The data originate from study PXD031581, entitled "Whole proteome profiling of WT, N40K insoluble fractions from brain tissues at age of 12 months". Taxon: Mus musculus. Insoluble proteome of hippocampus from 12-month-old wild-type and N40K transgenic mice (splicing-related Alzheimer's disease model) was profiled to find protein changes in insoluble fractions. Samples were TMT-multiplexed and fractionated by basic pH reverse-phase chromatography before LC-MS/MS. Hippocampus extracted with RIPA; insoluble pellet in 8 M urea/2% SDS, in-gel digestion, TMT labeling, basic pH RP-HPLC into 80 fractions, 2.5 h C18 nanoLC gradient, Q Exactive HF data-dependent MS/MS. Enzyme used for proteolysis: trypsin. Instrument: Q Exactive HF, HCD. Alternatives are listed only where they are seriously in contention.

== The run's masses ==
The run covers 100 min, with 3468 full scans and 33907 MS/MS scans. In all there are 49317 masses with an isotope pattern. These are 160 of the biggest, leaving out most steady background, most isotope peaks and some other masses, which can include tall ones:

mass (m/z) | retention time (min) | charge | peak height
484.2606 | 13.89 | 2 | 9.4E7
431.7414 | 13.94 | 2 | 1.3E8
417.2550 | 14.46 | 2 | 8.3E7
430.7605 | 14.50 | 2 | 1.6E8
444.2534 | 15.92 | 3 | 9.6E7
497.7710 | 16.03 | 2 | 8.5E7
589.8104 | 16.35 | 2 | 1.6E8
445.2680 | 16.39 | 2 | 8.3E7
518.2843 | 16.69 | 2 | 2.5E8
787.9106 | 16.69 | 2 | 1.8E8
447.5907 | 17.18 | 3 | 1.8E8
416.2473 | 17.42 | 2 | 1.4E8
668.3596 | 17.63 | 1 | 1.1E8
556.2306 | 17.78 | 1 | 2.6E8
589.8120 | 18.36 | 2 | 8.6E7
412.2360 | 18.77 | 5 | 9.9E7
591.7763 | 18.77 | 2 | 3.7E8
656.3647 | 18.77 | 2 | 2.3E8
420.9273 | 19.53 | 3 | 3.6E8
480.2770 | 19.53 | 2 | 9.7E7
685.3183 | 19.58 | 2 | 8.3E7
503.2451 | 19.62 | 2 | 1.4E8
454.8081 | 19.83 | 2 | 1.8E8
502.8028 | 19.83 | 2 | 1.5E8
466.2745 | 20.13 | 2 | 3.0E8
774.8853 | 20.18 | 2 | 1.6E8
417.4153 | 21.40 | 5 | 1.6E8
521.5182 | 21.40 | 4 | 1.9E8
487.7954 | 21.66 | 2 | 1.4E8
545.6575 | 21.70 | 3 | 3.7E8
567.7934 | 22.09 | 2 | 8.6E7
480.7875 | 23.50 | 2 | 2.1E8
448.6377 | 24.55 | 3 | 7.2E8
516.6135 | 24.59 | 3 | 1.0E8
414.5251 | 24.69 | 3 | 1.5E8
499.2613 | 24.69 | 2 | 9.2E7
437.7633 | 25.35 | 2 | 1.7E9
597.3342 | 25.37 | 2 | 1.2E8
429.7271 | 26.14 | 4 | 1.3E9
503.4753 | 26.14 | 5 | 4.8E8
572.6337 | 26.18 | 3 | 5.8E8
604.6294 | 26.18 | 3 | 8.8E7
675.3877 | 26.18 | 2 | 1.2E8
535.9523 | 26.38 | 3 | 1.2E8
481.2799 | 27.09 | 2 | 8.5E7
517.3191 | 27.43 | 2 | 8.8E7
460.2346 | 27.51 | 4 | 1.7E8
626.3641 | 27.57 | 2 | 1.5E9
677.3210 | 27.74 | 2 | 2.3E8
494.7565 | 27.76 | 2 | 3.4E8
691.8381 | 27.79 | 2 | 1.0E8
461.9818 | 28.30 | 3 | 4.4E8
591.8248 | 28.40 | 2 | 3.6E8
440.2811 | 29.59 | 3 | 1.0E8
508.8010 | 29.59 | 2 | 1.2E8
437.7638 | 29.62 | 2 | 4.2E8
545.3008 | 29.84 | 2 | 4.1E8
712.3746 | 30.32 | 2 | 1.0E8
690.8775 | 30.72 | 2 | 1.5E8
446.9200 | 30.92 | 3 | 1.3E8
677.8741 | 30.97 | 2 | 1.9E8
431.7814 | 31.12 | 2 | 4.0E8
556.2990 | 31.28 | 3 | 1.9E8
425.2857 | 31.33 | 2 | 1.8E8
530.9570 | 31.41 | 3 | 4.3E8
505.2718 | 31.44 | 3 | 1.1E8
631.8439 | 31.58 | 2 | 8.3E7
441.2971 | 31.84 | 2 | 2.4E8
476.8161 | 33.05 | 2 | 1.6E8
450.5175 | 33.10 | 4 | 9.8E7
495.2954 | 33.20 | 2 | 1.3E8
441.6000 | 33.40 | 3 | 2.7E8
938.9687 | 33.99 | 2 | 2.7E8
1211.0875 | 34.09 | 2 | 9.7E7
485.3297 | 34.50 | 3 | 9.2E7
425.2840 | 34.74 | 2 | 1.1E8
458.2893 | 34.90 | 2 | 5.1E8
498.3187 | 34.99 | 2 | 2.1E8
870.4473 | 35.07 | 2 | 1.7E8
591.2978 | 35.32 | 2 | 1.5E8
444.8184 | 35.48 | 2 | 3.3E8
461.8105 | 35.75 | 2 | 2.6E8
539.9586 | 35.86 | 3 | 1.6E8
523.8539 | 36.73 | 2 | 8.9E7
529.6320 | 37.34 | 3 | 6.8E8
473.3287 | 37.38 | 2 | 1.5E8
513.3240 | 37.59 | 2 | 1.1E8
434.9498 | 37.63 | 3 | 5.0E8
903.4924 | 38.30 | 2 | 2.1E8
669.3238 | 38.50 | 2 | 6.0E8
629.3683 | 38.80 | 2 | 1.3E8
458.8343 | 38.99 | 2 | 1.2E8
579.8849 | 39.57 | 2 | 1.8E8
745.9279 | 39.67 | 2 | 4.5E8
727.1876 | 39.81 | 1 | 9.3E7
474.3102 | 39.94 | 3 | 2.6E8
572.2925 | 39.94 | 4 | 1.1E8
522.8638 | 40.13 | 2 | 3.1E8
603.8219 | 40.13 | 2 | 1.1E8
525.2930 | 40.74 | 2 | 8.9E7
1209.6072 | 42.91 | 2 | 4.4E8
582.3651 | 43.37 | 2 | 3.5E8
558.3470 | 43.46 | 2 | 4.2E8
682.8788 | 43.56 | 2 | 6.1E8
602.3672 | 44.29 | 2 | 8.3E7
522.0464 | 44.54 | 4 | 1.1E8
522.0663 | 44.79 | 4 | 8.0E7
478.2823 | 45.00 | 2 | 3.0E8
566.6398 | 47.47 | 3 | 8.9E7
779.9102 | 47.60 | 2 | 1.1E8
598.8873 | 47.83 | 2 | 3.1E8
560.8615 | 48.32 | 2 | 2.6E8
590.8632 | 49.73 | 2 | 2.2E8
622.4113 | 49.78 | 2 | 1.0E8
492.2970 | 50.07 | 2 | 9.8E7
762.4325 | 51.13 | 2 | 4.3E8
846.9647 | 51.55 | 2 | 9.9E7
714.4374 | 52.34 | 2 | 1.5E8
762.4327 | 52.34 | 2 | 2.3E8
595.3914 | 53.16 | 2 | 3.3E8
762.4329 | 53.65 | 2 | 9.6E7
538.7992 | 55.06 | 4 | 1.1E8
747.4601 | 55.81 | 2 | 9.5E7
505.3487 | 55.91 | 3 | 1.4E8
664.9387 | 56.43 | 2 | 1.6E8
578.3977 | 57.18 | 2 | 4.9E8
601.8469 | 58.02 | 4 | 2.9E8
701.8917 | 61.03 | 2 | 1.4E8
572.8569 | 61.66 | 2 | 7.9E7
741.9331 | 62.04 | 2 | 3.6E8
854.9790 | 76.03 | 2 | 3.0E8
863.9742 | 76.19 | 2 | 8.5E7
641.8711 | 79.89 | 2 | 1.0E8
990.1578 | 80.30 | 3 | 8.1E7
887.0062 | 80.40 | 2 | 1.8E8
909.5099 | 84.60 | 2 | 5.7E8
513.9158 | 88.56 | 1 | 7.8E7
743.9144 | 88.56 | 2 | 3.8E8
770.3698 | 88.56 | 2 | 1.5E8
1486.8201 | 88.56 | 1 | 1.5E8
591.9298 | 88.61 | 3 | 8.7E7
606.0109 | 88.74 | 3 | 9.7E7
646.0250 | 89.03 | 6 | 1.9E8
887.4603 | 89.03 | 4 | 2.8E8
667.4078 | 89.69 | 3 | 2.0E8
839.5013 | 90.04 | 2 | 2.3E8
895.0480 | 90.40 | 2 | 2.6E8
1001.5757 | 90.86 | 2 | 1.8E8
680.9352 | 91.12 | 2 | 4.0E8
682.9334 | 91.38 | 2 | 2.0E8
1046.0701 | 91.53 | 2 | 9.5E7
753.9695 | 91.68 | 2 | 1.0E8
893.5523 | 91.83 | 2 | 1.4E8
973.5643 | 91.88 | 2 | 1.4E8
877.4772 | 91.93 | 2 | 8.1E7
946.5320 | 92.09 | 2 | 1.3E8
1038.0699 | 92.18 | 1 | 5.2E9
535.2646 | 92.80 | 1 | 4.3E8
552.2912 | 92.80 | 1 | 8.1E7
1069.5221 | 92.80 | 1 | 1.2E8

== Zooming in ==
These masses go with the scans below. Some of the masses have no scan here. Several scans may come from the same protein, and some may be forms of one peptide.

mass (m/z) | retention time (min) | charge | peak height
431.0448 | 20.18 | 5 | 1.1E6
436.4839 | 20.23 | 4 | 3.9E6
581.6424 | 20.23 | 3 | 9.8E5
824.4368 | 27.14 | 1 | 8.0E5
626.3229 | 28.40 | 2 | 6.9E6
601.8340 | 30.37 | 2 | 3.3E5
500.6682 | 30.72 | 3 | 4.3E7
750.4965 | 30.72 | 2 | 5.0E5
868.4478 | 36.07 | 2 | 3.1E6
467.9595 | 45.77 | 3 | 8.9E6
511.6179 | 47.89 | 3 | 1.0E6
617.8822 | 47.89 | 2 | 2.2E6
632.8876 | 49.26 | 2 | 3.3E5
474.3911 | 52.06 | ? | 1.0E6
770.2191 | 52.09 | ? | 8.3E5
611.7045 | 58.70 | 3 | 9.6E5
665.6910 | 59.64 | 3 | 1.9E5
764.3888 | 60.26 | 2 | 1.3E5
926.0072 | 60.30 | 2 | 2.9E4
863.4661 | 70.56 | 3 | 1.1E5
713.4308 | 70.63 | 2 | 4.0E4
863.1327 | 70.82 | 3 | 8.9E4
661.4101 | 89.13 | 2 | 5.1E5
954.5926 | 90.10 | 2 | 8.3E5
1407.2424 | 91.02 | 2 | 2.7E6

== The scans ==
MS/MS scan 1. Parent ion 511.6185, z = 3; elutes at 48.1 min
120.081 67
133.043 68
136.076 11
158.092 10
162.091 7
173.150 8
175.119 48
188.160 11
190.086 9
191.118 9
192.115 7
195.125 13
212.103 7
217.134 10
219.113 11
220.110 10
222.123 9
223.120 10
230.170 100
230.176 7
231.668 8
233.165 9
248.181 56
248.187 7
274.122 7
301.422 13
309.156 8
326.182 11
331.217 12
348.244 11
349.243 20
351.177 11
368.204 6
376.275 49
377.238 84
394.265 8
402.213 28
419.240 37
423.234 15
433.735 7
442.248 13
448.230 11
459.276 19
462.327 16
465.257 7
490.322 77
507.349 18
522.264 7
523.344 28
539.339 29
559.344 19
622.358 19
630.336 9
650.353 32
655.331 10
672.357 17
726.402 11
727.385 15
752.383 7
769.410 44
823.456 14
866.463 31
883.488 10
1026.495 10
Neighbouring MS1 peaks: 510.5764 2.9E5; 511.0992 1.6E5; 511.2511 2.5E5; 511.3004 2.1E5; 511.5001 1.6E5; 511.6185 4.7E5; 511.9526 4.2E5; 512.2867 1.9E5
Putative peptide: [TMT6plex]-FIC[Carbamidomethyl]PPNRPFR (confidence 99%)
Explained peaks:
120.081 67 imm F
133.043 68 imm C(cam)
136.076 11 ?
158.092 10 y1-NH3+
162.091 7 ?
173.150 8 ?
175.119 48 y1+
188.160 11 ?
190.086 9 ?
191.118 9 ?
192.115 7 ?
195.125 13 ?
212.103 7 int. PN
217.134 10 ?
219.113 11 ?
220.110 10 ?
222.123 9 ?
223.120 10 ?
230.170 100 tag ion
230.176 7 ?
231.668 8 ?
233.165 9 ?
248.181 56 ?
248.187 7 ?
274.122 7 int. IC[Carbamidomethyl]
301.422 13 ?
309.156 8 int. PPN
326.182 11 ?
331.217 12 ?
348.244 11 ?
349.243 20 a1+
351.177 11 ?
368.204 6 int. PNR
376.275 49 ?
377.238 84 b1+
394.265 8 ?
402.213 28 y3-NH3+
419.240 37 y3+
423.234 15 ?
433.735 7 y7-NH3++
442.248 13 y7++
448.230 11 ?
459.276 19 ?
462.327 16 a2+
465.257 7 int. PPNR
490.322 77 b2+
507.349 18 ?
522.264 7 y8++
523.344 28 ?
539.339 29 ?
559.344 19 ?
622.358 19 a3+
630.336 9 ?
650.353 32 b3+
655.331 10 ?
672.357 17 y5-NH3+
726.402 11 ?
727.385 15 ?
752.383 7 ?
769.410 44 y6-NH3+
823.456 14 ?
866.463 31 y7-NH3+
883.488 10 y7+
1026.495 10 y8-NH3+

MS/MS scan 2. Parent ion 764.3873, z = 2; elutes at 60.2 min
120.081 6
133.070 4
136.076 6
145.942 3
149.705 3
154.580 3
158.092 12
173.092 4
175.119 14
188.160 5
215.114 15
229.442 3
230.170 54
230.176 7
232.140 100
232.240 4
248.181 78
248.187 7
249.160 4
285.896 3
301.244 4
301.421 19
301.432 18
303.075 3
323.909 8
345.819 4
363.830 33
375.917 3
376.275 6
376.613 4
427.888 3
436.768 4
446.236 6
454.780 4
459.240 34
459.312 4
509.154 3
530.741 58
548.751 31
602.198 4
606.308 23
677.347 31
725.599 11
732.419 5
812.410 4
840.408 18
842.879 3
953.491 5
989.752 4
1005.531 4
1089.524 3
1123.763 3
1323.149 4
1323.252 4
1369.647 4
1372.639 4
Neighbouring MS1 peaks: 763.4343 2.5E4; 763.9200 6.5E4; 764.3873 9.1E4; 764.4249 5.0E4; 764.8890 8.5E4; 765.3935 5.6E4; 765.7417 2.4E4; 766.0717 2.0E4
Putative peptide: [TMT6plex]-NDFAYIEVDGR (confidence 99%)
Explained peaks:
120.081 6 imm F
133.070 4 ?
136.076 6 imm Y
145.942 3 ?
149.705 3 ?
154.580 3 ?
158.092 12 y1-NH3+
173.092 4 ?
175.119 14 y1+
188.160 5 ?
215.114 15 y2-NH3+
229.442 3 ?
230.170 54 tag ion
230.176 7 ?
232.140 100 y2+
232.240 4 ?
248.181 78 ?
248.187 7 ?
249.160 4 ?
285.896 3 ?
301.244 4 ?
301.421 19 ?
301.432 18 ?
303.075 3 ?
323.909 8 ?
345.819 4 ?
363.830 33 ?
375.917 3 ?
376.275 6 ?
376.613 4 ?
427.888 3 ?
436.768 4 ?
446.236 6 y4+
454.780 4 ?
459.240 34 b2+
459.312 4 ?
509.154 3 ?
530.741 58 ?
548.751 31 ?
602.198 4 ?
606.308 23 b3+
677.347 31 b4+
725.599 11 ?
732.419 5 ?
812.410 4 a5+
840.408 18 b5+
842.879 3 ?
953.491 5 b6+
989.752 4 ?
1005.531 4 ?
1089.524 3 ?
1123.763 3 ?
1323.149 4 ?
1323.252 4 ?
1369.647 4 ?
1372.639 4 ?

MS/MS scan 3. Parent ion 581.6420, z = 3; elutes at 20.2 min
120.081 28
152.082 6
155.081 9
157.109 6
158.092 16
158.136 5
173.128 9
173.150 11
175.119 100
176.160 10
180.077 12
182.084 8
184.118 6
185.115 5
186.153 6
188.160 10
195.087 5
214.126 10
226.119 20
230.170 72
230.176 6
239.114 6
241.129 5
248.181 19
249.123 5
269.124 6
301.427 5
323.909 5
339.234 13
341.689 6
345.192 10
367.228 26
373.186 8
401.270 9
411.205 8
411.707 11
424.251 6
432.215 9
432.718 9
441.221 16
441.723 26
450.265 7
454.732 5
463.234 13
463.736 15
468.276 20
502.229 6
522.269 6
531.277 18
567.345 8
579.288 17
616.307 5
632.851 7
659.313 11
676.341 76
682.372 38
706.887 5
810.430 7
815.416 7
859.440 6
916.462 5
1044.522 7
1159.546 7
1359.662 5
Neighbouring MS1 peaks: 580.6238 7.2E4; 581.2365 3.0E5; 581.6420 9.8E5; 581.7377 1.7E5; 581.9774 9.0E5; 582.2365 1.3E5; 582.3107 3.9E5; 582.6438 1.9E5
Putative peptide: [TMT6plex]-HTVDQTRPGAFER (confidence 99%)
Explained peaks:
120.081 28 imm F
152.082 6 ?
155.081 9 int. PG
157.109 6 y1-H2O+
158.092 16 y1-NH3+
158.136 5 ?
173.128 9 ?
173.150 11 ?
175.119 100 y1+
176.160 10 ?
180.077 12 ?
182.084 8 ?
184.118 6 b1++
185.115 5 ?
186.153 6 ?
188.160 10 ?
195.087 5 ?
214.126 10 ?
226.119 20 y3++
230.170 72 tag ion
230.176 6 ?
239.114 6 ?
241.129 5 ?
248.181 19 ?
249.123 5 ?
269.124 6 ?
301.427 5 ?
323.909 5 ?
339.234 13 a1+
341.689 6 b4++
345.192 10 ?
367.228 26 b1+
373.186 8 int. PGAF
401.270 9 ?
411.205 8 ?
411.707 11 ?
424.251 6 ?
432.215 9 ?
432.718 9 ?
441.221 16 ?
441.723 26 ?
450.265 7 b2-H2O+
454.732 5 ?
463.234 13 ?
463.736 15 ?
468.276 20 b2+
502.229 6 int. PGAFE
522.269 6 y4+
531.277 18 y9++
567.345 8 b3+
579.288 17 y5+
616.307 5 ?
632.851 7 ?
659.313 11 y6-NH3+
676.341 76 y6+
682.372 38 b4+
706.887 5 ?
810.430 7 b5+
815.416 7 y7-NH3+
859.440 6 ?
916.462 5 y8-NH3+
1044.522 7 y9-NH3+
1159.546 7 y10-NH3+
1359.662 5 y12-NH3+

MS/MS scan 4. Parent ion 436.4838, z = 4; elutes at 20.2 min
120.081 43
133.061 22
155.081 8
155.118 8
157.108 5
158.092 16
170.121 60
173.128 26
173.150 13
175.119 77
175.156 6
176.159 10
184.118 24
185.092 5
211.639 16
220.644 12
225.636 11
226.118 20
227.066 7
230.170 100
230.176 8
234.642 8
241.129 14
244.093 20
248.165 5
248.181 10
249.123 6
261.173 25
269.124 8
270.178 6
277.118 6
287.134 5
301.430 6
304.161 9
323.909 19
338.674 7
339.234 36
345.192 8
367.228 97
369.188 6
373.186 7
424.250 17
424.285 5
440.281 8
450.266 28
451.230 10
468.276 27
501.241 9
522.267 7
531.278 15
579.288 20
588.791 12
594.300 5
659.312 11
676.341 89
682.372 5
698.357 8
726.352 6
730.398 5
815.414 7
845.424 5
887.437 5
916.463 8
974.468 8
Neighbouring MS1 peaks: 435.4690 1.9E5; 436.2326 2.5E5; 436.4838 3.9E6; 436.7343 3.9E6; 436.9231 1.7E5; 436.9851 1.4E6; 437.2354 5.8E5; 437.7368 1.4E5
The same neutral mass as scan 3, in a different charge state and at about the same time. Shared peaks include that scan's b2+, b4+, y1+, y3++, y4+, y5+, y6+ and y9++.
Putative peptide: [TMT6plex]-HTVDQTRPGAFER (confidence 99%)
Explained peaks:
120.081 43 imm F
133.061 22 ?
155.081 8 int. PG
155.118 8 ?
157.108 5 y1-H2O+
158.092 16 y1-NH3+
170.121 60 ?
173.128 26 ?
173.150 13 ?
175.119 77 y1+
175.156 6 ?
176.159 10 ?
184.118 24 b1++
185.092 5 ?
211.639 16 ?
220.644 12 ?
225.636 11 b2-H2O++
226.118 20 y3++
227.066 7 ?
230.170 100 tag ion
230.176 8 ?
234.642 8 b2++
241.129 14 ?
244.093 20 int. DQ
248.165 5 ?
248.181 10 ?
249.123 6 int. FE-CO
261.173 25 ?
269.124 8 ?
270.178 6 ?
277.118 6 int. FE
287.134 5 y2-NH3+
301.430 6 ?
304.161 9 y2+
323.909 19 ?
338.674 7 y6++
339.234 36 a1+
345.192 8 ?
367.228 97 b1+
369.188 6 ?
373.186 7 int. PGAF
424.250 17 ?
424.285 5 ?
440.281 8 a2+
450.266 28 b2-H2O+
451.230 10 y3+
468.276 27 b2+
501.241 9 int. DQTR
522.267 7 y4+
531.278 15 y9++
579.288 20 y5+
588.791 12 y10++
594.300 5 ?
659.312 11 y6-NH3+
676.341 89 y6+
682.372 5 b4+
698.357 8 ?
726.352 6 ?
730.398 5 ?
815.414 7 y7-NH3+
845.424 5 ?
887.437 5 ?
916.463 8 y8-NH3+
974.468 8 ?

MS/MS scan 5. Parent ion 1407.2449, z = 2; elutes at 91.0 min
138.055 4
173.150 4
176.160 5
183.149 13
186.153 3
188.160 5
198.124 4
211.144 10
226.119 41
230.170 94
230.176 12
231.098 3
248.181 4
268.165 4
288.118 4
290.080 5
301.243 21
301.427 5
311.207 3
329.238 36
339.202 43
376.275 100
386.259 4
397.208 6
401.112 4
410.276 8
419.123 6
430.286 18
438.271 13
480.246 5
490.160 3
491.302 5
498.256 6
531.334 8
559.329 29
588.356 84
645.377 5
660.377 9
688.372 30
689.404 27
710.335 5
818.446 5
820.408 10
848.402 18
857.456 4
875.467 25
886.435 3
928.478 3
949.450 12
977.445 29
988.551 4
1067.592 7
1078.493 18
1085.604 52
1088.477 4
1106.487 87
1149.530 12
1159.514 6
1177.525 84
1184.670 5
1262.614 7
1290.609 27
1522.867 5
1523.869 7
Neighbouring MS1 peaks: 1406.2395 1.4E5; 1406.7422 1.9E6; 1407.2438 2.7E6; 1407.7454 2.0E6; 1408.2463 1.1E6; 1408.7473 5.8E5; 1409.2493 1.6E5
Putative peptide: [TMT6plex]-VTEEC[Carbamidomethyl]EEAIPQLVPIGETPDK[TMT6plex] via the M+1 peak (confidence 99%)
Explained peaks:
138.055 4 ?
173.150 4 ?
176.160 5 ?
183.149 13 int. IP-CO
186.153 3 ?
188.160 5 ?
198.124 4 int. PQ-CO
211.144 10 int. IP
226.119 41 int. PQ
230.170 94 tag ion
230.176 12 ?
231.098 3 int. TE
248.181 4 ?
268.165 4 int. PIG
288.118 4 int. GET
290.080 5 int. EC[Carbamidomethyl]
301.243 21 a1+
301.427 5 ?
311.207 3 ?
329.238 36 b1+
339.202 43 int. IPQ
376.275 100 y1+
386.259 4 ?
397.208 6 int. PIGE
401.112 4 int. EEC[Carbamidomethyl]-H2O
410.276 8 ?
419.123 6 int. EEC[Carbamidomethyl]
430.286 18 b2+
438.271 13 int. PQLV
480.246 5 ?
490.160 3 int. C[Carbamidomethyl]EEA
491.302 5 y2+
498.256 6 int. PIGET
531.334 8 a3+
559.329 29 b3+
588.356 84 y3+
645.377 5 ?
660.377 9 a4+
688.372 30 b4+
689.404 27 y4+
710.335 5 ?
818.446 5 y5+
820.408 10 a5+
848.402 18 b5+
857.456 4 y6-H2O+
875.467 25 y6+
886.435 3 ?
928.478 3 ?
949.450 12 a6+
977.445 29 b6+
988.551 4 y7+
1067.592 7 y8-H2O+
1078.493 18 a7+
1085.604 52 y8+
1088.477 4 b7-H2O+
1106.487 87 b7+
1149.530 12 a8+
1159.514 6 b8-H2O+
1177.525 84 b8+
1184.670 5 y9+
1262.614 7 a9+
1290.609 27 b9+
1522.867 5 y12+
1523.869 7 y12+ isotope

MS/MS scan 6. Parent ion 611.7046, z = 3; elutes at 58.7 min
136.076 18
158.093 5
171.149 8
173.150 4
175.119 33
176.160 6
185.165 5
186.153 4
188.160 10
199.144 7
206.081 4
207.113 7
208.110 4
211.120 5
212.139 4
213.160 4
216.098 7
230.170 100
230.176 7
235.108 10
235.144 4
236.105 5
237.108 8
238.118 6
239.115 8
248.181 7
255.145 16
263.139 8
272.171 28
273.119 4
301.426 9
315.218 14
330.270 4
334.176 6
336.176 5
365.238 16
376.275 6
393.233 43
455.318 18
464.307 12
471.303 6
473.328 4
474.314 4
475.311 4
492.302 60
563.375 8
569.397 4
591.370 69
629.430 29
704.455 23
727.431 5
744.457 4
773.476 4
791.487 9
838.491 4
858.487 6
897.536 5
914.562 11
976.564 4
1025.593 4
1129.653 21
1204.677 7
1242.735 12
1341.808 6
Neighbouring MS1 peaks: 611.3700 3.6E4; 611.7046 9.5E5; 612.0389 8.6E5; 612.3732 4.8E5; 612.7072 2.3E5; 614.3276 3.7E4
Putative peptide: [TMT6plex]-YVVISQGLDK[TMT6plex]PR (confidence 99%)
Explained peaks:
136.076 18 imm Y
158.093 5 y1-NH3+
171.149 8 int. VV-CO
173.150 4 ?
175.119 33 y1+
176.160 6 ?
185.165 5 int. VI-CO
186.153 4 ?
188.160 10 ?
199.144 7 int. VV
206.081 4 ?
207.113 7 ?
208.110 4 ?
211.120 5 ?
212.139 4 ?
213.160 4 int. VI
216.098 7 int. SQ
230.170 100 tag ion
230.176 7 ?
235.108 10 ?
235.144 4 ?
236.105 5 ?
237.108 8 ?
238.118 6 ?
239.115 8 ?
248.181 7 ?
255.145 16 y2-NH3+
263.139 8 ?
272.171 28 y2+
273.119 4 int. SQG
301.426 9 ?
315.218 14 y3++
330.270 4 ?
334.176 6 ?
336.176 5 ?
365.238 16 a1+
376.275 6 ?
393.233 43 b1+
455.318 18 int. K[TMT6plex]P
464.307 12 a2+
471.303 6 ?
473.328 4 ?
474.314 4 ?
475.311 4 ?
492.302 60 b2+
563.375 8 a3+
569.397 4 ?
591.370 69 b3+
629.430 29 y3+
704.455 23 b4+
727.431 5 y4-NH3+
744.457 4 y4+
773.476 4 b5-H2O+
791.487 9 b5+
838.491 4 ?
858.487 6 ?
897.536 5 y6-NH3+
914.562 11 y6+
976.564 4 b7+
1025.593 4 y7-NH3+
1129.653 21 y8+
1204.677 7 b9+
1242.735 12 y9+
1341.808 6 y10+

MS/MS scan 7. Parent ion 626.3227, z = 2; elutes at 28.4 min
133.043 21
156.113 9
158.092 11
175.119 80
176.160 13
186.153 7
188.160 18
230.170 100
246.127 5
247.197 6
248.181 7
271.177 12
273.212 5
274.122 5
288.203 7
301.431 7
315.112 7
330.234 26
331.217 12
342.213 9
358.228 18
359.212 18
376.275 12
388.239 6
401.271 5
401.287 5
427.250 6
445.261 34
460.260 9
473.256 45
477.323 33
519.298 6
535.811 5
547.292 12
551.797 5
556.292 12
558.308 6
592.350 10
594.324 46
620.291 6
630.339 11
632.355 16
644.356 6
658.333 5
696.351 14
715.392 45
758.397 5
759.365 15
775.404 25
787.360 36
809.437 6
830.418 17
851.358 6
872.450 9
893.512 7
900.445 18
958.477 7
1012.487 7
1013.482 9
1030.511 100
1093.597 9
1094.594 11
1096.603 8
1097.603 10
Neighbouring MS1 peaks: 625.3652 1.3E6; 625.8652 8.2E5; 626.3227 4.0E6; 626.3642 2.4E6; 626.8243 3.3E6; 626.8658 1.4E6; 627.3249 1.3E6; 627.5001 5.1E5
Putative peptide: [TMT6plex]-QDM[Oxidation]AC[Carbamidomethyl]LIR (confidence 99%)
Explained peaks:
133.043 21 imm C(cam)
156.113 9 ?
158.092 11 y1-NH3+
175.119 80 y1+
176.160 13 ?
186.153 7 ?
188.160 18 ?
230.170 100 tag ion
246.127 5 ?
247.197 6 ?
248.181 7 ?
271.177 12 y2-NH3+
273.212 5 ?
274.122 5 ?
288.203 7 y2+
301.431 7 ?
315.112 7 ?
330.234 26 a1+
331.217 12 ?
342.213 9 ?
358.228 18 b1+
359.212 18 ?
376.275 12 ?
388.239 6 ?
401.271 5 ?
401.287 5 y3+
427.250 6 ?
445.261 34 a2+
460.260 9 ?
473.256 45 b2+
477.323 33 ?
519.298 6 ?
535.811 5 ?
547.292 12 ?
551.797 5 ?
556.292 12 b3-CH4SO+
558.308 6 ?
592.350 10 ?
594.324 46 parent-CH4SO++
620.291 6 b3+
630.339 11 ?
632.355 16 y5+
644.356 6 ?
658.333 5 ?
696.351 14 ?
715.392 45 y6-CH4SO+
758.397 5 ?
759.365 15 ?
775.404 25 ?
787.360 36 b5-CH4SO+
809.437 6 ?
830.418 17 y7-CH4SO+
851.358 6 b5+
872.450 9 ?
893.512 7 ?
900.445 18 b6-CH4SO+
958.477 7 ?
1012.487 7 ?
1013.482 9 ?
1030.511 100 ?
1093.597 9 ?
1094.594 11 ?
1096.603 8 ?
1097.603 10 ?
Probably mixed in: [TMT6plex]-ETSLDTK[TMT6plex], 2+, precursor 626.36. Ions: y1+ 376.275, b2+ 460.260, y2+ 477.323, b3+ 547.292, y3+ 592.350, b5+ 775.404, y6+ 893.512

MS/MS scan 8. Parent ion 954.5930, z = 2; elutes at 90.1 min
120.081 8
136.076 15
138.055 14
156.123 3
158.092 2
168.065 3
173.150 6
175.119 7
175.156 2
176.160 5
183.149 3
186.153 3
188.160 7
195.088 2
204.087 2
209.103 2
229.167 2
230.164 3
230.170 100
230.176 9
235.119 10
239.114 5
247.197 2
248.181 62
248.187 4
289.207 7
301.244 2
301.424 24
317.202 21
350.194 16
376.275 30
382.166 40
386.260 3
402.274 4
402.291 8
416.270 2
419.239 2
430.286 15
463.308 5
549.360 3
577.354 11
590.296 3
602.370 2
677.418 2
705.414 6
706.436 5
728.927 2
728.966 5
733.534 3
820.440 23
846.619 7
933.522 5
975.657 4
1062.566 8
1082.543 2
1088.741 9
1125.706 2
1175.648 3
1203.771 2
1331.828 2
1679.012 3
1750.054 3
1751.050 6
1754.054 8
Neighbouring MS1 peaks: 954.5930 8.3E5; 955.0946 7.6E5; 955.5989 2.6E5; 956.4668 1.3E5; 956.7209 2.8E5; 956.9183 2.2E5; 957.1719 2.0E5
Putative peptide: [TMT6plex]-SLFQDLELK[TMT6plex]K[TMT6plex] (confidence 99%)
Explained peaks:
120.081 8 imm F
136.076 15 ?
138.055 14 ?
156.123 3 ?
158.092 2 ?
168.065 3 ?
173.150 6 ?
175.119 7 ?
175.156 2 ?
176.160 5 ?
183.149 3 ?
186.153 3 ?
188.160 7 ?
195.088 2 ?
204.087 2 ?
209.103 2 ?
229.167 2 ?
230.164 3 ?
230.170 100 tag ion
230.176 9 ?
235.119 10 ?
239.114 5 ?
247.197 2 ?
248.181 62 ?
248.187 4 ?
289.207 7 a1+
301.244 2 ?
301.424 24 ?
317.202 21 b1+
350.194 16 ?
376.275 30 y1+
382.166 40 ?
386.260 3 ?
402.274 4 ?
402.291 8 a2+
416.270 2 ?
419.239 2 ?
430.286 15 b2+
463.308 5 ?
549.360 3 a3+
577.354 11 b3+
590.296 3 ?
602.370 2 ?
677.418 2 a4+
705.414 6 b4+
706.436 5 ?
728.927 2 ?
728.966 5 ?
733.534 3 y2+
820.440 23 b5+
846.619 7 y3+
933.522 5 b6+
975.657 4 y4+
1062.566 8 b7+
1082.543 2 ?
1088.741 9 y5+
1125.706 2 ?
1175.648 3 b8+
1203.771 2 y6+
1331.828 2 y7+
1679.012 3 ?
1750.054 3 ?
1751.050 6 ?
1754.054 8 ?

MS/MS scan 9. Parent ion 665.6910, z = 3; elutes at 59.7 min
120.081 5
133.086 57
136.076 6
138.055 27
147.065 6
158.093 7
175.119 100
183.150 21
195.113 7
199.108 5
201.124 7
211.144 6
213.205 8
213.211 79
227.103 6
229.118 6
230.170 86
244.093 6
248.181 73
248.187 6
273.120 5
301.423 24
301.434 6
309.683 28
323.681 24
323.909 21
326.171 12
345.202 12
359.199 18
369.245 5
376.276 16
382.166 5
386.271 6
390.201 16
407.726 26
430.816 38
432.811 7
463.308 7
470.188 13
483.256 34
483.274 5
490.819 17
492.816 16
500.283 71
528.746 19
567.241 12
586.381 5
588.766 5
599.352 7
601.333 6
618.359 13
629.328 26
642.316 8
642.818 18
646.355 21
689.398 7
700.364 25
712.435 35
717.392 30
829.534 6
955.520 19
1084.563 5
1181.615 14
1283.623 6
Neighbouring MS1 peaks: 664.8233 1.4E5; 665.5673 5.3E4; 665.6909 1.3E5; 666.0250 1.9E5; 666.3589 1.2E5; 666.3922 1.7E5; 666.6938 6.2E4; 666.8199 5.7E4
Putative peptide: [TMT6plex]-RMEAPPEGADLVPLDR (confidence 99%)
Explained peaks:
120.081 5 ?
133.086 57 ?
136.076 6 ?
138.055 27 ?
147.065 6 ?
158.093 7 y1-NH3+
175.119 100 y1+
183.150 21 int. PL-CO
195.113 7 int. PP
199.108 5 int. PE-CO
201.124 7 int. DL-CO
211.144 6 int. PL
213.205 8 ?
213.211 79 ?
227.103 6 int. PE
229.118 6 int. DL
230.170 86 tag ion
244.093 6 int. GAD
248.181 73 ?
248.187 6 ?
273.120 5 y2-NH3+
301.423 24 ?
301.434 6 ?
309.683 28 ?
323.681 24 b3++
323.909 21 ?
326.171 12 int. PLD
345.202 12 ?
359.199 18 b4++
369.245 5 ?
376.276 16 ?
382.166 5 ?
386.271 6 b1+
390.201 16 ?
407.726 26 b5++
430.816 38 ?
432.811 7 ?
463.308 7 ?
470.188 13 int. PEGAD
483.256 34 y4-NH3+
483.274 5 ?
490.819 17 ?
492.816 16 ?
500.283 71 y4+
528.746 19 ?
567.241 12 int. PPEGAD
586.381 5 ?
588.766 5 ?
599.352 7 y5+
601.333 6 ?
618.359 13 a3+
629.328 26 b3-NH3+
642.316 8 b10++
642.818 18 ?
646.355 21 b3+
689.398 7 a4+
700.364 25 b4-NH3+
712.435 35 y6+
717.392 30 b4+
829.534 6 ?
955.520 19 y9+
1084.563 5 y10+
1181.615 14 y11+
1283.623 6 b10+

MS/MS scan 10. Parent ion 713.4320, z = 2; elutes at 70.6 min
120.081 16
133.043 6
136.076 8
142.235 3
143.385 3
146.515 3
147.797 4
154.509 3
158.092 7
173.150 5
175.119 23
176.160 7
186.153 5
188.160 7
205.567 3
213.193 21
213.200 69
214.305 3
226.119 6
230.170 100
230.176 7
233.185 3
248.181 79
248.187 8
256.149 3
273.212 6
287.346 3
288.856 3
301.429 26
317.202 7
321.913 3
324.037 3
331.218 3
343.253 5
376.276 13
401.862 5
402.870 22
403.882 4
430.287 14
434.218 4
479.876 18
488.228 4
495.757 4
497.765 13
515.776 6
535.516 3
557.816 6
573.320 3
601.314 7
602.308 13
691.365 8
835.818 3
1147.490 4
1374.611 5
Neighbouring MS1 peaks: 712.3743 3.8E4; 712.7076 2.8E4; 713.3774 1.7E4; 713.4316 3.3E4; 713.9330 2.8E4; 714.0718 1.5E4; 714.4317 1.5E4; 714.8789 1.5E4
Putative peptide: no peptide assigned

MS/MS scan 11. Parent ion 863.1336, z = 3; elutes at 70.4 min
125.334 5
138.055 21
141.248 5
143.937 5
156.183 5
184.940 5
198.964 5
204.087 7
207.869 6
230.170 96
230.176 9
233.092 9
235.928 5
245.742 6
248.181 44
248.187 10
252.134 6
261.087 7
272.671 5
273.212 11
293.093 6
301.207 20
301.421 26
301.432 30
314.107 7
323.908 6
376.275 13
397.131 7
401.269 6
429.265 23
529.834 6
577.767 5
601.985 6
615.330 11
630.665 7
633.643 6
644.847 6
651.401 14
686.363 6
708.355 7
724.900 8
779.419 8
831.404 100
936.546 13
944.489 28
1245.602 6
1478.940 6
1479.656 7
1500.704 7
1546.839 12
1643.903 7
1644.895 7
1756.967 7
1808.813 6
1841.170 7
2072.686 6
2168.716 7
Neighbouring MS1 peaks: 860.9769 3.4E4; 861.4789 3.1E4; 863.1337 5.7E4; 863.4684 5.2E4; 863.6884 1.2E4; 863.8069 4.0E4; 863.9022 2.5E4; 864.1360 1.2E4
Putative peptide: [TMT6plex]-AQGETDLPPGVLEDERFQK[TMT6plex] (confidence 99%)
Explained peaks:
125.334 5 ?
138.055 21 ?
141.248 5 ?
143.937 5 ?
156.183 5 ?
184.940 5 ?
198.964 5 ?
204.087 7 ?
207.869 6 ?
230.170 96 tag ion
230.176 9 ?
233.092 9 ?
235.928 5 ?
245.742 6 ?
248.181 44 ?
248.187 10 ?
252.134 6 int. PPG
261.087 7 ?
272.671 5 ?
273.212 11 a1+
293.093 6 ?
301.207 20 b1+
301.421 26 ?
301.432 30 ?
314.107 7 ?
323.908 6 ?
376.275 13 y1+
397.131 7 ?
401.269 6 a2+
429.265 23 b2+
529.834 6 ?
577.767 5 ?
601.985 6 ?
615.330 11 b4+
630.665 7 ?
633.643 6 ?
644.847 6 ?
651.401 14 y3+
686.363 6 ?
708.355 7 ?
724.900 8 ?
779.419 8 ?
831.404 100 b6+
936.546 13 y5+
944.489 28 b7+
1245.602 6 ?
1478.940 6 ?
1479.656 7 ?
1500.704 7 ?
1546.839 12 y11+
1643.903 7 y12+
1644.895 7 y12+ isotope
1756.967 7 y13+
1808.813 6 ?
1841.170 7 ?
2072.686 6 ?
2168.716 7 ?

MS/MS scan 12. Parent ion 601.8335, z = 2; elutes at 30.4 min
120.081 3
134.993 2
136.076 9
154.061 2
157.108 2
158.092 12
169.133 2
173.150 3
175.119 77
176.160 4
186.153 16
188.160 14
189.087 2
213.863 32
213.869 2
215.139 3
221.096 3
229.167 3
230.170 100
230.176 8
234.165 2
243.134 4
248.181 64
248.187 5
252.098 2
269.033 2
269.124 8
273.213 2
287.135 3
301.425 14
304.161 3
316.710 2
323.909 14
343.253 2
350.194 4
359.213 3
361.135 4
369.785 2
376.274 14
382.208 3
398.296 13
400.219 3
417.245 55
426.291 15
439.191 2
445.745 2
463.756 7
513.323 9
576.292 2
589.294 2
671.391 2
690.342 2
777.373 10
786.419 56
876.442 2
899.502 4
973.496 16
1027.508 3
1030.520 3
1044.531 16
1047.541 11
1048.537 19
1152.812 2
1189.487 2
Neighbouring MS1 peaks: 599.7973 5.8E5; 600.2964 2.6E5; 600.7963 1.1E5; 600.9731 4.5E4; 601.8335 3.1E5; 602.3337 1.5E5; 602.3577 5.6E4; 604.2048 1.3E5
Putative peptide: [TMT6plex]-PVSTGDLER (confidence 99%)
Explained peaks:
120.081 3 ?
134.993 2 ?
136.076 9 ?
154.061 2 ?
157.108 2 y1-H2O+
158.092 12 y1-NH3+
169.133 2 ?
173.150 3 ?
175.119 77 y1+
176.160 4 ?
186.153 16 ?
188.160 14 ?
189.087 2 ?
213.863 32 ?
213.869 2 ?
215.139 3 ?
221.096 3 ?
229.167 3 ?
230.170 100 tag ion
230.176 8 ?
234.165 2 ?
243.134 4 ?
248.181 64 ?
248.187 5 ?
252.098 2 ?
269.033 2 ?
269.124 8 ?
273.213 2 ?
287.135 3 y2-NH3+
301.425 14 ?
304.161 3 y2+
316.710 2 ?
323.909 14 ?
343.253 2 ?
350.194 4 ?
359.213 3 ?
361.135 4 int. STGD
369.785 2 ?
376.274 14 ?
382.208 3 ?
398.296 13 a2+
400.219 3 y3-NH3+
417.245 55 y3+
426.291 15 b2+
439.191 2 ?
445.745 2 ?
463.756 7 ?
513.323 9 b3+
576.292 2 ?
589.294 2 y5+
671.391 2 b5+
690.342 2 y6+
777.373 10 y7+
786.419 56 b6+
876.442 2 y8+
899.502 4 b7+
973.496 16 ?
1027.508 3 ?
1030.520 3 ?
1044.531 16 ?
1047.541 11 ?
1048.537 19 ?
1152.812 2 ?
1189.487 2 ?

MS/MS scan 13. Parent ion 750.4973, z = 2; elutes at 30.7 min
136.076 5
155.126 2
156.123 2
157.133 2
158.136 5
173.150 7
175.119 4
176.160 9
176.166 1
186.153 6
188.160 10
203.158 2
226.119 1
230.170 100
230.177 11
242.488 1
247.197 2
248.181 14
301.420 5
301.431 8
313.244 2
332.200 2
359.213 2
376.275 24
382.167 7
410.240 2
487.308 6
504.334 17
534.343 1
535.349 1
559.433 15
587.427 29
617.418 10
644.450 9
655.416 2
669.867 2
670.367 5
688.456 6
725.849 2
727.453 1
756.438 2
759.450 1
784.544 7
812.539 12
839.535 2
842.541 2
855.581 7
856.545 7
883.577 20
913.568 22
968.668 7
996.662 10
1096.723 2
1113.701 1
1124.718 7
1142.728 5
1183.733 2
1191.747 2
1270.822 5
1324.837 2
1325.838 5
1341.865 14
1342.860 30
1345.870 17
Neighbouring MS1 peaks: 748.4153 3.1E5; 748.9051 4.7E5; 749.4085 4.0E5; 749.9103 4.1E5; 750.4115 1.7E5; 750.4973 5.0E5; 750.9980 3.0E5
Putative peptide: [TMT6plex]-K[TMT6plex]GPAAIQK[TMT6plex] (confidence 99%)
Explained peaks:
136.076 5 ?
155.126 2 ?
156.123 2 ?
157.133 2 ?
158.136 5 ?
173.150 7 ?
175.119 4 ?
176.160 9 ?
176.166 1 ?
186.153 6 ?
188.160 10 ?
203.158 2 ?
226.119 1 int. GPA
230.170 100 tag ion
230.177 11 ?
242.488 1 ?
247.197 2 ?
248.181 14 ?
301.420 5 ?
301.431 8 ?
313.244 2 ?
332.200 2 ?
359.213 2 ?
376.275 24 y1+
382.167 7 ?
410.240 2 ?
487.308 6 y2-NH3+
504.334 17 y2+
534.343 1 ?
535.349 1 ?
559.433 15 a1+
587.427 29 b1+
617.418 10 y3+
644.450 9 b2+
655.416 2 ?
669.867 2 ?
670.367 5 ?
688.456 6 y4+
725.849 2 ?
727.453 1 ?
756.438 2 ?
759.450 1 ?
784.544 7 a4+
812.539 12 b4+
839.535 2 ?
842.541 2 ?
855.581 7 a5+
856.545 7 y6+
883.577 20 b5+
913.568 22 y7+
968.668 7 a6+
996.662 10 b6+
1096.723 2 a7+
1113.701 1 ?
1124.718 7 b7+
1142.728 5 ?
1183.733 2 ?
1191.747 2 ?
1270.822 5 ?
1324.837 2 ?
1325.838 5 ?
1341.865 14 ?
1342.860 30 ?
1345.870 17 ?

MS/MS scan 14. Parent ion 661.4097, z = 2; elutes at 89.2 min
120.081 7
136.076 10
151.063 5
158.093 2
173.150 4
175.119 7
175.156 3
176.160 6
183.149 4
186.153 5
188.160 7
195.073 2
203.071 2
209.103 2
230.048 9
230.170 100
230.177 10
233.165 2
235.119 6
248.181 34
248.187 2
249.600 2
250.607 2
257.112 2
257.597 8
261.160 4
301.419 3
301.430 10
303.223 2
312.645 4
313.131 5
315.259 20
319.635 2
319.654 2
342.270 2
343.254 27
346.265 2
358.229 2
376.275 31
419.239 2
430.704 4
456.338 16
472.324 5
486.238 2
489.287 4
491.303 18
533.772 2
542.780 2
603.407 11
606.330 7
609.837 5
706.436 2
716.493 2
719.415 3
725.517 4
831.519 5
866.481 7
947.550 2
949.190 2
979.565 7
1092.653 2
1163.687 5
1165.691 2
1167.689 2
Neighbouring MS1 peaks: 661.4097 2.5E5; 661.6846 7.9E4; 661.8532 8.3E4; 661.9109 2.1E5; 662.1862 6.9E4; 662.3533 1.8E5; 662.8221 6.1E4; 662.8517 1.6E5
Putative peptide: [TMT6plex]-ILFLDDK[TMT6plex] (confidence 99%)
Explained peaks:
120.081 7 imm F
136.076 10 ?
151.063 5 ?
158.093 2 ?
173.150 4 ?
175.119 7 ?
175.156 3 ?
176.160 6 ?
183.149 4 ?
186.153 5 ?
188.160 7 ?
195.073 2 ?
203.071 2 ?
209.103 2 ?
230.048 9 ?
230.170 100 tag ion
230.177 10 ?
233.165 2 ?
235.119 6 ?
248.181 34 ?
248.187 2 ?
249.600 2 ?
250.607 2 ?
257.112 2 ?
257.597 8 ?
261.160 4 ?
301.419 3 ?
301.430 10 ?
303.223 2 ?
312.645 4 ?
313.131 5 ?
315.259 20 a1+
319.635 2 ?
319.654 2 ?
342.270 2 ?
343.254 27 b1+
346.265 2 ?
358.229 2 ?
376.275 31 y1+
419.239 2 ?
430.704 4 ?
456.338 16 b2+
472.324 5 ?
486.238 2 ?
489.287 4 ?
491.303 18 y2+
533.772 2 ?
542.780 2 ?
603.407 11 b3+
606.330 7 y3+
609.837 5 ?
706.436 2 ?
716.493 2 b4+
719.415 3 y4+
725.517 4 ?
831.519 5 b5+
866.481 7 y5+
947.550 2 ?
949.190 2 ?
979.565 7 y6+
1092.653 2 ?
1163.687 5 ?
1165.691 2 ?
1167.689 2 ?

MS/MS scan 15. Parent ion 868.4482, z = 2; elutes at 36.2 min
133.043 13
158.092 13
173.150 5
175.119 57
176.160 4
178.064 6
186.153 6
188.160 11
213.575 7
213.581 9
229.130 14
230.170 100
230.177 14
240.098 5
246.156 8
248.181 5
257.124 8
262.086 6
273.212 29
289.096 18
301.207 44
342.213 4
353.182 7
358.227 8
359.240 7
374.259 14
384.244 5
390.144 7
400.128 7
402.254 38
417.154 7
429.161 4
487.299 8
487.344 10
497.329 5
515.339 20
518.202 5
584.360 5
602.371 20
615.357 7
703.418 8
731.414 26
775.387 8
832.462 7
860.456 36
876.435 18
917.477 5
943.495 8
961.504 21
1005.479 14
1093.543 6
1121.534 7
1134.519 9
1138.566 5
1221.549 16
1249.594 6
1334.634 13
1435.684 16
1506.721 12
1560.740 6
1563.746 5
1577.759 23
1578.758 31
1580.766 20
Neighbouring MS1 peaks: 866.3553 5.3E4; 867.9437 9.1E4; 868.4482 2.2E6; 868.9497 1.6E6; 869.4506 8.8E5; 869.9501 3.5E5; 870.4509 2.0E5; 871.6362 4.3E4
Putative peptide: [TMT6plex]-ATLSEETC[Carbamidomethyl]QQLAR (confidence 99%)
Explained peaks:
133.043 13 imm C(cam)
158.092 13 y1-NH3+
173.150 5 ?
175.119 57 y1+
176.160 4 ?
178.064 6 ?
186.153 6 ?
188.160 11 ?
213.575 7 ?
213.581 9 ?
229.130 14 y2-NH3+
230.170 100 tag ion
230.177 14 ?
240.098 5 ?
246.156 8 y2+
248.181 5 ?
257.124 8 int. QQ
262.086 6 int. TC[Carbamidomethyl]
273.212 29 a1+
289.096 18 int. C[Carbamidomethyl]Q
301.207 44 b1+
342.213 4 y3-NH3+
353.182 7 ?
358.227 8 ?
359.240 7 y3+
374.259 14 a2+
384.244 5 b2-H2O+
390.144 7 int. TC[Carbamidomethyl]Q
400.128 7 ?
402.254 38 b2+
417.154 7 int. C[Carbamidomethyl]QQ
429.161 4 ?
487.299 8 y4+
487.344 10 a3+
497.329 5 b3-H2O+
515.339 20 b3+
518.202 5 int. TC[Carbamidomethyl]QQ
584.360 5 b4-H2O+
602.371 20 b4+
615.357 7 y5+
703.418 8 a5+
731.414 26 b5+
775.387 8 y6+
832.462 7 a6+
860.456 36 b6+
876.435 18 y7+
917.477 5 ?
943.495 8 b7-H2O+
961.504 21 b7+
1005.479 14 y8+
1093.543 6 a8+
1121.534 7 b8+
1134.519 9 y9+
1138.566 5 ?
1221.549 16 y10+
1249.594 6 b9+
1334.634 13 y11+
1435.684 16 y12+
1506.721 12 ?
1560.740 6 ?
1563.746 5 ?
1577.759 23 ?
1578.758 31 ?
1580.766 20 ?

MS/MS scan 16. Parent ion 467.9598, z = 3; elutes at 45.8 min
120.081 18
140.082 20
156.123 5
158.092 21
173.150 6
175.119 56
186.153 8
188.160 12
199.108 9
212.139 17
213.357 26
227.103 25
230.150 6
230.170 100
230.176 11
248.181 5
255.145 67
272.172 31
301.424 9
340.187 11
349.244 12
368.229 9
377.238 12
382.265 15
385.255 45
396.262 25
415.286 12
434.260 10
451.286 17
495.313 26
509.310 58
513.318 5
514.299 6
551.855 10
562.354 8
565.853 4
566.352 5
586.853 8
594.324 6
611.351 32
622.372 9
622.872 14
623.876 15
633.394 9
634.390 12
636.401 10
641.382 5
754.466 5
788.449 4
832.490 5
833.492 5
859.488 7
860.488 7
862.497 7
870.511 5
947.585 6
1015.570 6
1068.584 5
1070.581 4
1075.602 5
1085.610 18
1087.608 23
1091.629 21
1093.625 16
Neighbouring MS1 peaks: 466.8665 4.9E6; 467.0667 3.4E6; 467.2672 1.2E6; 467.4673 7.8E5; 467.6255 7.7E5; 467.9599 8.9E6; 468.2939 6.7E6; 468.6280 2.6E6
Putative peptide: [TMT6plex]-FGK[TMT6plex]PELPR (confidence 99%)
Explained peaks:
120.081 18 imm F
140.082 20 ?
156.123 5 ?
158.092 21 y1-NH3+
173.150 6 ?
175.119 56 y1+
186.153 8 ?
188.160 12 ?
199.108 9 int. PE-CO
212.139 17 ?
213.357 26 ?
227.103 25 int. PE
230.150 6 ?
230.170 100 tag ion
230.176 11 ?
248.181 5 ?
255.145 67 y2-NH3+
272.172 31 y2+
301.424 9 ?
340.187 11 int. PEL
349.244 12 a1+
368.229 9 y3-NH3+
377.238 12 b1+
382.265 15 ?
385.255 45 y3+
396.262 25 b3++
415.286 12 int. GK[TMT6plex]
434.260 10 b2+
451.286 17 ?
495.313 26 ?
509.310 58 b5++
513.318 5 y7++
514.299 6 y4+
551.855 10 ?
562.354 8 ?
565.853 4 b6++
566.352 5 b6++ isotope
586.853 8 ?
594.324 6 y5-NH3+
611.351 32 y5+
622.372 9 ?
622.872 14 ?
623.876 15 ?
633.394 9 ?
634.390 12 ?
636.401 10 ?
641.382 5 int. GK[TMT6plex]PE
754.466 5 ?
788.449 4 ?
832.490 5 ?
833.492 5 ?
859.488 7 ?
860.488 7 ?
862.497 7 ?
870.511 5 ?
947.585 6 ?
1015.570 6 ?
1068.584 5 ?
1070.581 4 ?
1075.602 5 ?
1085.610 18 ?
1087.608 23 ?
1091.629 21 ?
1093.625 16 ?

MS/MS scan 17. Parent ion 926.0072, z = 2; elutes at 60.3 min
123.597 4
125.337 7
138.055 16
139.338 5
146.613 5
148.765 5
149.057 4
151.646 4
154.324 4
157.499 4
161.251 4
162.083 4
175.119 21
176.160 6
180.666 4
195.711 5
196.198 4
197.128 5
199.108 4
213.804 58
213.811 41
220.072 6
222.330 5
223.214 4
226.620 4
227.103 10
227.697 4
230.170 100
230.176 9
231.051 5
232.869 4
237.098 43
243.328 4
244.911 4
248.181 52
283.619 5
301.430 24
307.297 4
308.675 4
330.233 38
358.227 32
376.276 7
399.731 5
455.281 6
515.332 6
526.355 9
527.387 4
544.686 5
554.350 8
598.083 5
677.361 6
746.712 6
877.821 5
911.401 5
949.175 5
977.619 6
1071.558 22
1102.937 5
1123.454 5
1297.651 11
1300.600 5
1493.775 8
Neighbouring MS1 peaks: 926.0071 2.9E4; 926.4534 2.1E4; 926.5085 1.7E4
Putative peptide: [TMT6plex]-QPVPEPAVC[Carbamidomethyl]EIQVR (confidence 65%)
Explained peaks:
123.597 4 ?
125.337 7 ?
138.055 16 ?
139.338 5 ?
146.613 5 ?
148.765 5 ?
149.057 4 ?
151.646 4 ?
154.324 4 ?
157.499 4 ?
161.251 4 ?
162.083 4 ?
175.119 21 y1+
176.160 6 ?
180.666 4 ?
195.711 5 ?
196.198 4 ?
197.128 5 ?
199.108 4 ?
213.804 58 ?
213.811 41 ?
220.072 6 ?
222.330 5 ?
223.214 4 ?
226.620 4 ?
227.103 10 ?
227.697 4 ?
230.170 100 tag ion
230.176 9 ?
231.051 5 ?
232.869 4 ?
237.098 43 ?
243.328 4 ?
244.911 4 ?
248.181 52 ?
283.619 5 ?
301.430 24 ?
307.297 4 ?
308.675 4 ?
330.233 38 a1+
358.227 32 b1+
376.276 7 ?
399.731 5 ?
455.281 6 b2+
515.332 6 y4+
526.355 9 a3+
527.387 4 ?
544.686 5 ?
554.350 8 b3+
598.083 5 ?
677.361 6 ?
746.712 6 ?
877.821 5 ?
911.401 5 ?
949.175 5 ?
977.619 6 ?
1071.558 22 y9+
1102.937 5 ?
1123.454 5 ?
1297.651 11 y11+
1300.600 5 ?
1493.775 8 y13+

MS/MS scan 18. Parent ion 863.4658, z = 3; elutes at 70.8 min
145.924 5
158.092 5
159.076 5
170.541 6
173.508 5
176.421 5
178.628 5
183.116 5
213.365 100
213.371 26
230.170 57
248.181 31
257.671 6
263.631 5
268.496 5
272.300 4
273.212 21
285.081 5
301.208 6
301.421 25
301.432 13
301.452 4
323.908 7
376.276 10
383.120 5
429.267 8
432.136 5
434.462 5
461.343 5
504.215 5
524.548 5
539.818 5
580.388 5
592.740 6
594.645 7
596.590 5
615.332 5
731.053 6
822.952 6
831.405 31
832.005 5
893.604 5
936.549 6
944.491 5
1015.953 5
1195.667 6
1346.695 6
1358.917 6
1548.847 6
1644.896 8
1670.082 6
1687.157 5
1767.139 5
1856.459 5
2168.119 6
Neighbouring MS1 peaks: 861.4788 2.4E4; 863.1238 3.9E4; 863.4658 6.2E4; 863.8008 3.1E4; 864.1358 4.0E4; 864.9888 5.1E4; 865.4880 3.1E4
Putative peptide: [TMT6plex]-AQGETDLPPGVLEDERFQK[TMT6plex] via the M+1 peak (confidence 90%)
Explained peaks:
145.924 5 ?
158.092 5 ?
159.076 5 ?
170.541 6 ?
173.508 5 ?
176.421 5 ?
178.628 5 ?
183.116 5 ?
213.365 100 ?
213.371 26 ?
230.170 57 tag ion
248.181 31 ?
257.671 6 ?
263.631 5 ?
268.496 5 ?
272.300 4 ?
273.212 21 a1+
285.081 5 ?
301.208 6 b1+
301.421 25 ?
301.432 13 ?
301.452 4 ?
323.908 7 ?
376.276 10 y1+
383.120 5 ?
429.267 8 b2+
432.136 5 ?
434.462 5 ?
461.343 5 ?
504.215 5 ?
524.548 5 ?
539.818 5 ?
580.388 5 ?
592.740 6 ?
594.645 7 ?
596.590 5 ?
615.332 5 b4+
731.053 6 ?
822.952 6 ?
831.405 31 b6+
832.005 5 ?
893.604 5 ?
936.549 6 y5+
944.491 5 b7+
1015.953 5 ?
1195.667 6 ?
1346.695 6 ?
1358.917 6 ?
1548.847 6 ?
1644.896 8 ?
1670.082 6 ?
1687.157 5 ?
1767.139 5 ?
1856.459 5 ?
2168.119 6 ?

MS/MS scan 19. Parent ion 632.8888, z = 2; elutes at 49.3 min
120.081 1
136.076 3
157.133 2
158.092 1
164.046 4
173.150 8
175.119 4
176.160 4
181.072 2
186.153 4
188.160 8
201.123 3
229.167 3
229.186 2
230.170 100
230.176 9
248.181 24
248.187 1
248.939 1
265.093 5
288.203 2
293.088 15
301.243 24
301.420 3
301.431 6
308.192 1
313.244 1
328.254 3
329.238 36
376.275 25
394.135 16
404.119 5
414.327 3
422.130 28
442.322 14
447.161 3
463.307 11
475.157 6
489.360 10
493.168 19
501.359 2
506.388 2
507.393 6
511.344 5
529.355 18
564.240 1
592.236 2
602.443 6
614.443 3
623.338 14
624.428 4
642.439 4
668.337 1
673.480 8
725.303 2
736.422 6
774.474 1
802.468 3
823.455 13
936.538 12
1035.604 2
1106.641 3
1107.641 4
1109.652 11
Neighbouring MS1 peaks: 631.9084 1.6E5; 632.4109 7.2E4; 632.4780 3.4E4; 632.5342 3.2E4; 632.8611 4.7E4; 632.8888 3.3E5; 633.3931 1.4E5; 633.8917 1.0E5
Putative peptide: [TMT6plex]-VISIC[Carbamidomethyl]SK[TMT6plex] (confidence 50%); else [TMT6plex]-VLSLC[Carbamidomethyl]SK[TMT6plex] (confidence 50%)
Explained peaks (first sequence):
120.081 1 ?
136.076 3 ?
157.133 2 ?
158.092 1 ?
164.046 4 ?
173.150 8 ?
175.119 4 ?
176.160 4 ?
181.072 2 ?
186.153 4 ?
188.160 8 ?
201.123 3 ?
229.167 3 ?
229.186 2 ?
230.170 100 tag ion
230.176 9 ?
248.181 24 ?
248.187 1 ?
248.939 1 ?
265.093 5 ?
288.203 2 ?
293.088 15 ?
301.243 24 a1+
301.420 3 ?
301.431 6 ?
308.192 1 ?
313.244 1 ?
328.254 3 ?
329.238 36 b1+
376.275 25 y1+
394.135 16 ?
404.119 5 ?
414.327 3 a2+
422.130 28 ?
442.322 14 b2+
447.161 3 ?
463.307 11 y2+
475.157 6 ?
489.360 10 ?
493.168 19 ?
501.359 2 a3+
506.388 2 ?
507.393 6 ?
511.344 5 b3-H2O+
529.355 18 b3+
564.240 1 ?
592.236 2 ?
602.443 6 ?
614.443 3 a4+
623.338 14 y3+
624.428 4 b4-H2O+
642.439 4 b4+
668.337 1 ?
673.480 8 ?
725.303 2 ?
736.422 6 y4+
774.474 1 a5+
802.468 3 b5+
823.455 13 y5+
936.538 12 y6+
1035.604 2 ?
1106.641 3 ?
1107.641 4 ?
1109.652 11 ?

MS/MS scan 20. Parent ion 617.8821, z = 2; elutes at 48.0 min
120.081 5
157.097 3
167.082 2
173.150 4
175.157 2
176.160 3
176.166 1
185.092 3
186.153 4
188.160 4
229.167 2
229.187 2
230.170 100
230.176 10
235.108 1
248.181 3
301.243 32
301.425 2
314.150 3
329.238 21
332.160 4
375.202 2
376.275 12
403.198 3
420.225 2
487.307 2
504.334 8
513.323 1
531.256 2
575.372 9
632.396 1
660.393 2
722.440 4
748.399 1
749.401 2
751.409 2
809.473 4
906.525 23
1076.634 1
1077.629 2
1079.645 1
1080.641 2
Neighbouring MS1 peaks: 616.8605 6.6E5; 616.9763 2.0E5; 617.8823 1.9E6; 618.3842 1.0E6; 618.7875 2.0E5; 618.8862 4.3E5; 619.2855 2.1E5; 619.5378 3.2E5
Putative peptide: [TMT6plex]-VPSFAQK[TMT6plex] (confidence 99%)
Explained peaks:
120.081 5 imm F
157.097 3 int. PS-CO
167.082 2 int. PS-H2O
173.150 4 ?
175.157 2 ?
176.160 3 ?
176.166 1 ?
185.092 3 int. PS
186.153 4 ?
188.160 4 ?
229.167 2 ?
229.187 2 ?
230.170 100 tag ion
230.176 10 ?
235.108 1 int. SF
248.181 3 ?
301.243 32 a1+
301.425 2 ?
314.150 3 int. PSF-H2O
329.238 21 b1+
332.160 4 int. PSF
375.202 2 ?
376.275 12 y1+
403.198 3 int. PSFA
420.225 2 ?
487.307 2 y2-NH3+
504.334 8 y2+
513.323 1 b3+
531.256 2 int. PSFAQ
575.372 9 y3+
632.396 1 a4+
660.393 2 b4+
722.440 4 y4+
748.399 1 ?
749.401 2 ?
751.409 2 ?
809.473 4 y5+
906.525 23 y6+
1076.634 1 ?
1077.629 2 ?
1079.645 1 ?
1080.641 2 ?

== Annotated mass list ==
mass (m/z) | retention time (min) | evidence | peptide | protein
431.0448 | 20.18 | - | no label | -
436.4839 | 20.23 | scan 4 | [TMT6plex]-HTVDQTRPGAFER | Lrp1
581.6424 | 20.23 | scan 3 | [TMT6plex]-HTVDQTRPGAFER | Lrp1
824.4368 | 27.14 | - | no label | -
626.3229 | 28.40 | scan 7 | [TMT6plex]-QDM[Oxidation]AC[Carbamidomethyl]LIR | -
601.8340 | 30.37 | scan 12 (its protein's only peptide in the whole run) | [TMT6plex]-PVSTGDLER | Dact2 (rests on one peptide)
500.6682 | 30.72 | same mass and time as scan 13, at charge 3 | [TMT6plex]-K[TMT6plex]GPAAIQK[TMT6plex] | KRT9 of Homo sapiens (or a close relative), a contaminant
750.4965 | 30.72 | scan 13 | [TMT6plex]-K[TMT6plex]GPAAIQK[TMT6plex] | KRT9 of Homo sapiens (or a close relative), a contaminant
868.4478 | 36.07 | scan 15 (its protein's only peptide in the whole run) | [TMT6plex]-ATLSEETC[Carbamidomethyl]QQLAR | Pde4a (rests on one peptide)
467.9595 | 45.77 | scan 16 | [TMT6plex]-FGK[TMT6plex]PELPR | Gak
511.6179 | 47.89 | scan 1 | [TMT6plex]-FIC[Carbamidomethyl]PPNRPFR | Lrp1
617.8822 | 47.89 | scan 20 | [TMT6plex]-VPSFAQK[TMT6plex] | Gak
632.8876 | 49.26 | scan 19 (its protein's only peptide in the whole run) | [TMT6plex]-VISIC[Carbamidomethyl]SK[TMT6plex] (I or L uncertain) | Gm12695 (rests on one peptide)
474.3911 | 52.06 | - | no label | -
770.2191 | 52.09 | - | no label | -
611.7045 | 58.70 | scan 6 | [TMT6plex]-YVVISQGLDK[TMT6plex]PR | Lrp1
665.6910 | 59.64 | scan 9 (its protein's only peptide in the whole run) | [TMT6plex]-RMEAPPEGADLVPLDR | Camsap1 (rests on one peptide)
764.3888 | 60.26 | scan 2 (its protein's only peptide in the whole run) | [TMT6plex]-NDFAYIEVDGR | Cemip (rests on one peptide)
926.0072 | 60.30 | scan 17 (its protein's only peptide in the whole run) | [TMT6plex]-QPVPEPAVC[Carbamidomethyl]EIQVR (uncertain) | Spata13, if the peptide is right (rests on one peptide)
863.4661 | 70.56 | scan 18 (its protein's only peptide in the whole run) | [TMT6plex]-AQGETDLPPGVLEDERFQK[TMT6plex] via the M+1 peak | Wwc2 (rests on one peptide)
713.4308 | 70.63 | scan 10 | no label | -
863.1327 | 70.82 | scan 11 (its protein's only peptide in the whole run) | [TMT6plex]-AQGETDLPPGVLEDERFQK[TMT6plex] | Wwc2 (rests on one peptide)
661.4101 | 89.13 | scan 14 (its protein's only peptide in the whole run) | [TMT6plex]-ILFLDDK[TMT6plex] | Setdb1 (rests on one peptide)
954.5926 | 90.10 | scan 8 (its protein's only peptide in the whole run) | [TMT6plex]-SLFQDLELK[TMT6plex]K[TMT6plex] | Gria2 (rests on one peptide)
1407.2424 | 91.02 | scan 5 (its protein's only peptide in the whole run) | [TMT6plex]-VTEEC[Carbamidomethyl]EEAIPQLVPIGETPDK[TMT6plex] via the M+1 peak | Rsl1d1 (rests on one peptide)

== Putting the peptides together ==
- Scans 1, 3, 4 and 6: 3 peptides of Prolow-density lipoprotein receptor-related protein 1 (Lrp1, Q91ZX7). These scans cover residues 2001-2012, 2311-2323 and 3694-3703 of its 4545 residues.
- Scans 16 and 20: 2 peptides of Cyclin-G-associated kinase (Gak, Q99KY4). These scans cover residues 747-754 and 1161-1167 of its 1305 residues.